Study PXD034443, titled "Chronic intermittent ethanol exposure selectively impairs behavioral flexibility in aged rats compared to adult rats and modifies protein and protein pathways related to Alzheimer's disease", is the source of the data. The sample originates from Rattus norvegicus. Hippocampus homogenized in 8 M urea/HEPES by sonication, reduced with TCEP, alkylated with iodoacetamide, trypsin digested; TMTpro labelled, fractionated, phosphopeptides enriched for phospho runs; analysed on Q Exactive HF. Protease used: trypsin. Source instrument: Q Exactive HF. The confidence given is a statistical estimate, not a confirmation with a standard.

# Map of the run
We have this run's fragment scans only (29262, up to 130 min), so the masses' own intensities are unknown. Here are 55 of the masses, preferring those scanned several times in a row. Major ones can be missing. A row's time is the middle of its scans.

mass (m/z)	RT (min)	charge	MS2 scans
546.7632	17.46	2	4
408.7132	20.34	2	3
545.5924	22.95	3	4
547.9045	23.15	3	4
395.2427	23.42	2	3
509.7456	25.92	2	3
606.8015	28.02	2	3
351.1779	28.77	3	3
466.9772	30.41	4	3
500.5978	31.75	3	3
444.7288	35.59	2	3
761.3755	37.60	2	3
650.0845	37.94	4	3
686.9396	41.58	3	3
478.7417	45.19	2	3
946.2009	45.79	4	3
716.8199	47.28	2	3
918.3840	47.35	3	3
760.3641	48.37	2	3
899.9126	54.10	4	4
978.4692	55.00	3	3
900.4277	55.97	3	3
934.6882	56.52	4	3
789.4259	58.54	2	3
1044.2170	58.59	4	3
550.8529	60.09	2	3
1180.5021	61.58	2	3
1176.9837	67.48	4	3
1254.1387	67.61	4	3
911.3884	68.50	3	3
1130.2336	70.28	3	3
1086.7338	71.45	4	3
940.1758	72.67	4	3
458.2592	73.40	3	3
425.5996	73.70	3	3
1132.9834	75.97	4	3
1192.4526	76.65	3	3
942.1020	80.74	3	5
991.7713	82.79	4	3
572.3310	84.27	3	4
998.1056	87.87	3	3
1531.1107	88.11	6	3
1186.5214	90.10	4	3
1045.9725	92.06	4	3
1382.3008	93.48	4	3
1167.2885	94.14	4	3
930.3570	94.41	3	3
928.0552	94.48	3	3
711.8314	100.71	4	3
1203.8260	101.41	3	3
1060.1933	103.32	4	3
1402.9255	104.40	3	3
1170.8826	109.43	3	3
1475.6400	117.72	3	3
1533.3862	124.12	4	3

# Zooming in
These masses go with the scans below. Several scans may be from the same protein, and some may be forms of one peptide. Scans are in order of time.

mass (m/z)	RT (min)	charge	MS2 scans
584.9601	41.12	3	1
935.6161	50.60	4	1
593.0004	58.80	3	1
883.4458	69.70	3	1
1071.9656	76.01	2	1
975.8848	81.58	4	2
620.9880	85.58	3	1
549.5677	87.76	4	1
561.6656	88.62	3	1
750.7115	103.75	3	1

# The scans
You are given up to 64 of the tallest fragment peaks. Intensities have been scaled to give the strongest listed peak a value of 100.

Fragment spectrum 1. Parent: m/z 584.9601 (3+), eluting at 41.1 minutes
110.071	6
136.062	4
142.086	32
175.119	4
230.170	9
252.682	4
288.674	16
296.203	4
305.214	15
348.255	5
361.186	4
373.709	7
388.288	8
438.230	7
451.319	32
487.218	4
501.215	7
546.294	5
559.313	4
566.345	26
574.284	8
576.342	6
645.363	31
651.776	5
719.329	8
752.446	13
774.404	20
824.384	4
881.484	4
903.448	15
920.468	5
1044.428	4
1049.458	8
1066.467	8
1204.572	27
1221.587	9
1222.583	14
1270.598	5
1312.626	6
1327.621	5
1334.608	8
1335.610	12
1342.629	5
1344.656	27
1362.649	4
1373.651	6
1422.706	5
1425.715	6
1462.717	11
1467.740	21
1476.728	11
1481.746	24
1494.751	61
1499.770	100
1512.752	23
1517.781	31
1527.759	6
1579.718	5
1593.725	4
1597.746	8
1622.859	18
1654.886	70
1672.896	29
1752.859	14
Fragment matches:
451.319  y1
566.345  y2
881.484  y5
576.342  b2
288.674  b2^2
487.218  b5^2
651.776  b8^2
559.313  b2-NH3
645.363  b3-H3PO4
774.404  b4-H3PO4
438.230  b5-H3PO4^2
1204.572  b8-H3PO4
1752.859  parent
305.214  cleaved tag
First choice: (+304.21)-RDS(+79.97)ETVDDK(+304.21) (very likely)

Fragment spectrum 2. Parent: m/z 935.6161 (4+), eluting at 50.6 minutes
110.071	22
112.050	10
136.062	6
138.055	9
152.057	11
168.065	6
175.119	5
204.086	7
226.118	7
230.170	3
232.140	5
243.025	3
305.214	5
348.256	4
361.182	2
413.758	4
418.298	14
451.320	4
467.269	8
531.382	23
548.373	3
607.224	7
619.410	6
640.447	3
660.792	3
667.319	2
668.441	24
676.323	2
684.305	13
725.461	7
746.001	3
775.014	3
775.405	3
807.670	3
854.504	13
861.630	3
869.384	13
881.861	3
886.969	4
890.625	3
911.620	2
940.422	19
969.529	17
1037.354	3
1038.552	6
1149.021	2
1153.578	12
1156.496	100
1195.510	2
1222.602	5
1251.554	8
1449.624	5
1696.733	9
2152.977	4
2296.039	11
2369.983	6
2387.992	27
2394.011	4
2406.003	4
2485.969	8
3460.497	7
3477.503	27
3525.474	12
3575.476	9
Fragment matches: nothing assigned
First choice: no confident match

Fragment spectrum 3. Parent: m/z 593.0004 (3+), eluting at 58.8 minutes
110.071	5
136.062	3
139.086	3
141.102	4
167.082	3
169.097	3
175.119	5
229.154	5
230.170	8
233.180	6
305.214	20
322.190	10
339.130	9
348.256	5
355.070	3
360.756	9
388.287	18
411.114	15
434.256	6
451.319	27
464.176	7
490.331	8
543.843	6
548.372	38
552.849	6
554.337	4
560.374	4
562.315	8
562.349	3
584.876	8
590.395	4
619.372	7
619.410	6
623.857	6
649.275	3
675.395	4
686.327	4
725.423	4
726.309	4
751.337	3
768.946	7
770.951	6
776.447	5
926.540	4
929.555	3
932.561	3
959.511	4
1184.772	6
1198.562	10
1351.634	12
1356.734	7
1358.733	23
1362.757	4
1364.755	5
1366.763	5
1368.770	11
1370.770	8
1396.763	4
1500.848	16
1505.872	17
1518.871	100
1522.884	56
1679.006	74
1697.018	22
Fragment matches:
451.319  y1
360.756  y3^2
434.256  b1
562.315  b2
675.395  b3
776.447  b4
590.395  y2-NH3
959.511  b6-H3PO4
305.214  cleaved tag
First choice: (+304.21)-EQLTNS(+79.97)IRK(+304.21) (very likely)

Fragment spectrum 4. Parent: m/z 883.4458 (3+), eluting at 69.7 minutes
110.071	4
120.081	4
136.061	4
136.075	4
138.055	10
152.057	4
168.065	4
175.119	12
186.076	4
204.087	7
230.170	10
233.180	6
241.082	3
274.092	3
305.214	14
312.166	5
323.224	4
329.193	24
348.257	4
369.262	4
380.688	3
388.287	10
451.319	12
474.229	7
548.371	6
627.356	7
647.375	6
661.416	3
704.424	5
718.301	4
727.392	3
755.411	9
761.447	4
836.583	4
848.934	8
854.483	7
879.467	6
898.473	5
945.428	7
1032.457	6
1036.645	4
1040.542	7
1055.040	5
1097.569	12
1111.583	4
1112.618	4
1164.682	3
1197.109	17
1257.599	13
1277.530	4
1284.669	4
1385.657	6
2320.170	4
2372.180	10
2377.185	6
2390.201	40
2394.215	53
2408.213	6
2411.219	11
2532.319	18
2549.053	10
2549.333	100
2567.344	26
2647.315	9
Fragment matches:
175.119  y1
329.193  y3
627.356  y6
755.411  y7
854.483  y8
1040.542  y10
1097.569  y11
1257.599  y12
1385.657  y13
369.262  b1^2
836.583  b2
312.166  y3-NH3
1036.645  b4-H3PO4
647.375  b6-H3PO4^2
727.392  b7-H3PO4^2
848.934  b10-H3PO4^2
898.473  b11-H3PO4^2
1055.040  b14-H3PO4^2
1111.583  b15-H3PO4^2
305.214  cleaved tag
First choice: (+304.21)-K(+304.21)VS(+79.97)MEQC(+57.02)GGEVQGQIPGR (near certain)

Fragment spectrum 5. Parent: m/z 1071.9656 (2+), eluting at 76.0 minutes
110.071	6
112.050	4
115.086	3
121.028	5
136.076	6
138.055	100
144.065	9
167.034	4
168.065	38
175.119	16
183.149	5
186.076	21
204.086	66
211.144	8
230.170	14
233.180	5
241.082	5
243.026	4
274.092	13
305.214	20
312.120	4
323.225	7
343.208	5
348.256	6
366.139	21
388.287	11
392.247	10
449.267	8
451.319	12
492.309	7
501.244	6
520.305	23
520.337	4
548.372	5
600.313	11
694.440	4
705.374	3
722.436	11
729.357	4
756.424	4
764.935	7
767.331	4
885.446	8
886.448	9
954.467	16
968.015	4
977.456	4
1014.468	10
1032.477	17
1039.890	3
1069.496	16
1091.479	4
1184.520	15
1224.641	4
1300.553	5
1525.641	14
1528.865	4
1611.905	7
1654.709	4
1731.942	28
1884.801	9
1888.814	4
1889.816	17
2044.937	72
Fragment matches:
175.119  y1
501.244  y3
600.313  y4
729.357  y5
885.446  y7
392.247  b1
449.267  b2
520.305  b3
1091.479  b8
954.467  y8-H3PO4
1069.496  y9-H3PO4
1184.520  y10-H3PO4
1525.641  y13-H3PO4
492.309  a3
136.076  immonium Y
305.214  cleaved tag
First choice: (+304.21)-SGAPEDDDS(+79.97)GVEVYYR (near certain)

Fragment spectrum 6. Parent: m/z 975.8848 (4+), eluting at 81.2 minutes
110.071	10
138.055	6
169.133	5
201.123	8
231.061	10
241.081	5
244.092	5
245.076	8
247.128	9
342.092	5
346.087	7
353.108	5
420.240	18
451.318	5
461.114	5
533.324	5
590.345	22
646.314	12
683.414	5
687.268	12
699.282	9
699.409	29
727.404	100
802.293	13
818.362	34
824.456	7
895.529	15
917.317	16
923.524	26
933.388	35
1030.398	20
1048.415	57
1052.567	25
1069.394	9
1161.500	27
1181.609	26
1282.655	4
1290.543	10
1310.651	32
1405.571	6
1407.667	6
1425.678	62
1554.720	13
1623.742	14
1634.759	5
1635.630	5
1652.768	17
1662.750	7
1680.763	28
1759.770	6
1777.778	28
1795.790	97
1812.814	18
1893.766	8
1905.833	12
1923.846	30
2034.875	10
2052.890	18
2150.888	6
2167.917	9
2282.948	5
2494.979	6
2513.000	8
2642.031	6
Fragment matches:
247.128  y2
646.314  y5
818.362  y7
933.388  y8
1048.415  y9
1161.500  y10
1290.543  y11
1405.571  y12
1635.630  y14
420.240  b1
533.324  b2
590.345  b3
727.404  b4
824.456  b5
923.524  b6
1052.567  b7
1181.609  b8
1310.651  b9
1425.678  b10
1554.720  b11
1893.766  b14
1030.398  y9-H2O
1407.667  b10-H2O
1623.742  b12-H3PO4
1680.763  b13-H3PO4
1795.790  b14-H3PO4
1923.846  b15-H3PO4
2052.890  b16-H3PO4
2167.917  b17-H3PO4
2282.948  b18-H3PO4
2513.000  b20-H3PO4
2642.031  b21-H3PO4
699.409  a4
895.529  a6
1282.655  a9
231.061  DD internal
244.092  DQ internal
245.076  ED internal
346.087  DDD internal
461.114  DDDD internal
699.282  PVEEED internal
110.071  immonium H
First choice: (+304.21)-DLGHPVEEEDES(+79.97)GDQEDDDDELDDGDRDQDI (near certain)

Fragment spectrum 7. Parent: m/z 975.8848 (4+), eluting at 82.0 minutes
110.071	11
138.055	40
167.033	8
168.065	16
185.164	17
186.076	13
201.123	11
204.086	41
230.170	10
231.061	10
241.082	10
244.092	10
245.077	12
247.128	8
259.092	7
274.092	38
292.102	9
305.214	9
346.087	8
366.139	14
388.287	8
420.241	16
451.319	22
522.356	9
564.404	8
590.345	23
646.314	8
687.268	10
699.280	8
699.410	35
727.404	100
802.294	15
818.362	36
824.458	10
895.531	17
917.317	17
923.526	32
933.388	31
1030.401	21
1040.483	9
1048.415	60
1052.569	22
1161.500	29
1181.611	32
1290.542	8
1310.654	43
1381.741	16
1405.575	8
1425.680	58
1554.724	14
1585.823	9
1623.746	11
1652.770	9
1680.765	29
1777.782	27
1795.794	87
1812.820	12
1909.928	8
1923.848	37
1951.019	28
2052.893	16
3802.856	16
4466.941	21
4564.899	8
Same precursor as scan 6. Recurring here: scan 6's y2, y5, y7, y8, y9, y10, y11 and y12.
Fragment matches:
247.128  y2
646.314  y5
818.362  y7
933.388  y8
1048.415  y9
1161.500  y10
1290.542  y11
1405.575  y12
420.241  b1
590.345  b3
727.404  b4
824.458  b5
923.526  b6
1052.569  b7
1181.611  b8
1310.654  b9
1425.680  b10
1554.724  b11
1030.401  y9-H2O
1623.746  b12-H3PO4
1680.765  b13-H3PO4
1795.794  b14-H3PO4
1923.848  b15-H3PO4
2052.893  b16-H3PO4
699.410  a4
895.531  a6
231.061  DD internal
241.082  EE-H2O internal
244.092  DQ internal
245.077  ED internal
259.092  EE internal
346.087  DDD internal
699.280  PVEEED internal
110.071  immonium H
305.214  cleaved tag
First choice: (+304.21)-DLGHPVEEEDES(+79.97)GDQEDDDDELDDGDRDQDI (near certain)

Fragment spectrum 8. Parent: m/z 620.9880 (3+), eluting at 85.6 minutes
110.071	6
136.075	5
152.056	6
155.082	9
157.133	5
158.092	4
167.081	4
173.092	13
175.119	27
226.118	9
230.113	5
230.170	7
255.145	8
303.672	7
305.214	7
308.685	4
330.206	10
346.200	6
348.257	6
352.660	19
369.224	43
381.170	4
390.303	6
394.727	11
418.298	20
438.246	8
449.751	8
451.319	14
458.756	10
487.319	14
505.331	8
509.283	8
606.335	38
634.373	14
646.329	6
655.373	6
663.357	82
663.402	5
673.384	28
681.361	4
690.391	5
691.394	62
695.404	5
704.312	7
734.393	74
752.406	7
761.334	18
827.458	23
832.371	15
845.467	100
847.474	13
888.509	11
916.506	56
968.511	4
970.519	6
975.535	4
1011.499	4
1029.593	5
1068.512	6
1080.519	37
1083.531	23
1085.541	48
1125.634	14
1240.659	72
Fragment matches:
175.119  y1
369.224  y3
704.312  y6
352.660  y6^2
761.334  y7
381.170  y7^2
832.371  y8
418.298  b1
505.331  b2
634.373  b3
691.394  b4
845.467  b6
916.506  b7
1029.593  b8
158.092  y1-NH3
255.145  y2-NH3
438.246  y4-H3PO4
509.283  y5-H3PO4
606.335  y6-H3PO4
303.672  y6-H3PO4^2
663.357  y7-H3PO4
734.393  y8-H3PO4
847.474  y9-H3PO4
975.535  y11-H3PO4
487.319  b2-H2O
673.384  b4-H2O
827.458  b6-H2O
390.303  a1
663.402  a4
888.509  a7
155.082  GP internal
226.118  PGA internal
305.214  cleaved tag
First choice: (+304.21)-LSEGPGALAGPAS(+79.97)PPR (near certain)

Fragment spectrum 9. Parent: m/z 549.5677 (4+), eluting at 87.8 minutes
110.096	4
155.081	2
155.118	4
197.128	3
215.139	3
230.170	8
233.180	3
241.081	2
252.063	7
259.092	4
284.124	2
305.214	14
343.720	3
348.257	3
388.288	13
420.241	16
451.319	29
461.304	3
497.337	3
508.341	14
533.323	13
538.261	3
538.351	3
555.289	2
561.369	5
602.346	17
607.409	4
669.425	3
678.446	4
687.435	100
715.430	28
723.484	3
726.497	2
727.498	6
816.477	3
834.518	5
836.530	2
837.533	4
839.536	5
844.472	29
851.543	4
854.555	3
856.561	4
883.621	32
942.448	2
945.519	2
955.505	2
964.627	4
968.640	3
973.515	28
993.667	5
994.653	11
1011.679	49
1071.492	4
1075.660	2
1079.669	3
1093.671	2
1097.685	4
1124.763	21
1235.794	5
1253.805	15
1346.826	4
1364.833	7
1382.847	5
Fragment matches:
451.319  y1
883.621  y2
1011.679  y3
1124.763  y4
1253.805  y5
1382.847  y6
420.241  b1
533.323  b2
942.448  b5
1071.492  b6
993.667  y3-H2O
994.653  y3-NH3
1235.794  y5-H2O
1364.833  y6-H2O
602.346  b3-H3PO4
715.430  b4-H3PO4
844.472  b5-H3PO4
973.515  b6-H3PO4
241.081  EE-H2O internal
259.092  EE internal
561.369  QK(+304.21) internal
305.214  cleaved tag
First choice: (+304.21)-DLS(+79.97)LEEIQK(+304.21)K(+304.21) (near certain)

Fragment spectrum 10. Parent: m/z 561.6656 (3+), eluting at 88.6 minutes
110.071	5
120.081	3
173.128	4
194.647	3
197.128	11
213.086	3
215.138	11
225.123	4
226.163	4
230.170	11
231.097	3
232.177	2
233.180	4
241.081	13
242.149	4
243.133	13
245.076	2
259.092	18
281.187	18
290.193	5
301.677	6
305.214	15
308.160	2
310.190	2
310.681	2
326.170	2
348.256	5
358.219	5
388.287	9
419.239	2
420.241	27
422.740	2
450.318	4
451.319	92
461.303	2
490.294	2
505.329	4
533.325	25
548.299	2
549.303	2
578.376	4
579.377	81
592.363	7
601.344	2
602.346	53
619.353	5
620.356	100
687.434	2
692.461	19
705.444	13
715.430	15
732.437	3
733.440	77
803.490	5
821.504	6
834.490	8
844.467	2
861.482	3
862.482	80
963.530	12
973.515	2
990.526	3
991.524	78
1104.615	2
Compared with scan 9, the neutral mass is about 512.27 Da lighter. The peaks in common include that scan's b1, b2 and y1.
Fragment matches:
451.319  y1
226.163  y1^2
579.377  y2
290.193  y2^2
692.461  y3
821.504  y4
420.241  b1
533.325  b2
620.356  b3
733.440  b4
862.482  b5
991.524  b6
1104.615  b7
803.490  y4-H2O
602.346  b3-H2O
715.430  b4-H2O
844.467  b5-H2O
973.515  b6-H2O
505.329  a2
592.363  a3
705.444  a4
834.490  a5
963.530  a6
215.138  LE-CO internal
225.123  LE-H2O internal
231.097  EE-CO internal
241.081  EE-H2O internal
242.149  IQ internal
243.133  LE internal
259.092  EE internal
305.214  cleaved tag
First choice: (+304.21)-DLSLEEIQK(+304.21) (near certain)

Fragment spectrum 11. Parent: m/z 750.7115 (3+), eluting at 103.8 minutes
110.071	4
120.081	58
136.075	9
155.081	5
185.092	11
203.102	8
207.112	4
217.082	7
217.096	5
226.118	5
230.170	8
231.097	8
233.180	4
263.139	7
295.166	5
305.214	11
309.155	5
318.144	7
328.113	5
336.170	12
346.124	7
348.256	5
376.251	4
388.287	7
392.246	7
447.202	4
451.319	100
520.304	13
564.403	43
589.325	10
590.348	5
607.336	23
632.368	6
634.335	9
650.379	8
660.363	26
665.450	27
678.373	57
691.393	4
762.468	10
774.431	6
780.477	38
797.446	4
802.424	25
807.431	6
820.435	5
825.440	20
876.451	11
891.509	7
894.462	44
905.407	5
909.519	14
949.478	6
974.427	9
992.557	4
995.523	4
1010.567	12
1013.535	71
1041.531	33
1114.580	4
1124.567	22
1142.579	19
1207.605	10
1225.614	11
Fragment matches:
451.319  y1
564.403  y2
665.450  y3
780.477  y4
909.519  y5
1010.567  y6
392.246  b1
520.304  b2
607.336  b3
678.373  b4
825.440  b5
762.468  y4-H2O
891.509  y5-H2O
992.557  y6-H2O
589.325  b3-H2O
660.363  b4-H2O
807.431  b5-H2O
894.462  b6-H3PO4
974.427  b6-H2O
1041.531  b7-H3PO4
1142.579  b8-H3PO4
650.379  a4
797.446  a5
185.092  TT-H2O internal
203.102  TT internal
217.082  DT internal
231.097  TE internal
328.113  TED-H2O internal
346.124  TED internal
120.081  immonium F
305.214  cleaved tag
First choice: (+304.21)-SQSAFS(+79.97)FTTEDTLK(+304.21) (near certain)

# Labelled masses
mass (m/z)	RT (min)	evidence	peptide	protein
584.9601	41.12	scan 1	(+304.21)-RDS(+79.97)ETVDDK(+304.21)	Pdcd11
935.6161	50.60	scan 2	unknown	-
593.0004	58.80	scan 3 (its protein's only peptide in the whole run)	(+304.21)-EQLTNS(+79.97)IRK(+304.21)	Ssx2ip (rests on one peptide)
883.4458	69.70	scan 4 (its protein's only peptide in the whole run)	(+304.21)-K(+304.21)VS(+79.97)MEQC(+57.02)GGEVQGQIPGR	Dlgap4 (rests on one peptide)
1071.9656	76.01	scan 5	(+304.21)-SGAPEDDDS(+79.97)GVEVYYR	Pdcd11
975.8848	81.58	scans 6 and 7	(+304.21)-DLGHPVEEEDES(+79.97)GDQEDDDDELDDGDRDQDI	Uso1
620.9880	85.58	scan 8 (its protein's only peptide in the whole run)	(+304.21)-LSEGPGALAGPAS(+79.97)PPR	Rusc2 (rests on one peptide)
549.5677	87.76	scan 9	(+304.21)-DLS(+79.97)LEEIQK(+304.21)K(+304.21)	Stmn1 (or a close relative)
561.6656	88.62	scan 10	(+304.21)-DLSLEEIQK(+304.21)	Stmn1 (or a close relative)
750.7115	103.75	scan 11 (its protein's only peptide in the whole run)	(+304.21)-SQSAFS(+79.97)FTTEDTLK(+304.21)	Myrip (rests on one peptide)

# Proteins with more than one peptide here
- Scans 1 and 5: 2 peptides of Protein RRP5 homolog (Pdcd11, D3ZNI3). These scans cover residues 1009-1017 and 1495-1510 of its 1877 residues.
- Scans 9 and 10: 2 peptides of Stathmin (Stmn1, P13668). These scans cover residues 44-53 of its 149 residues. Each could also come from a close relative.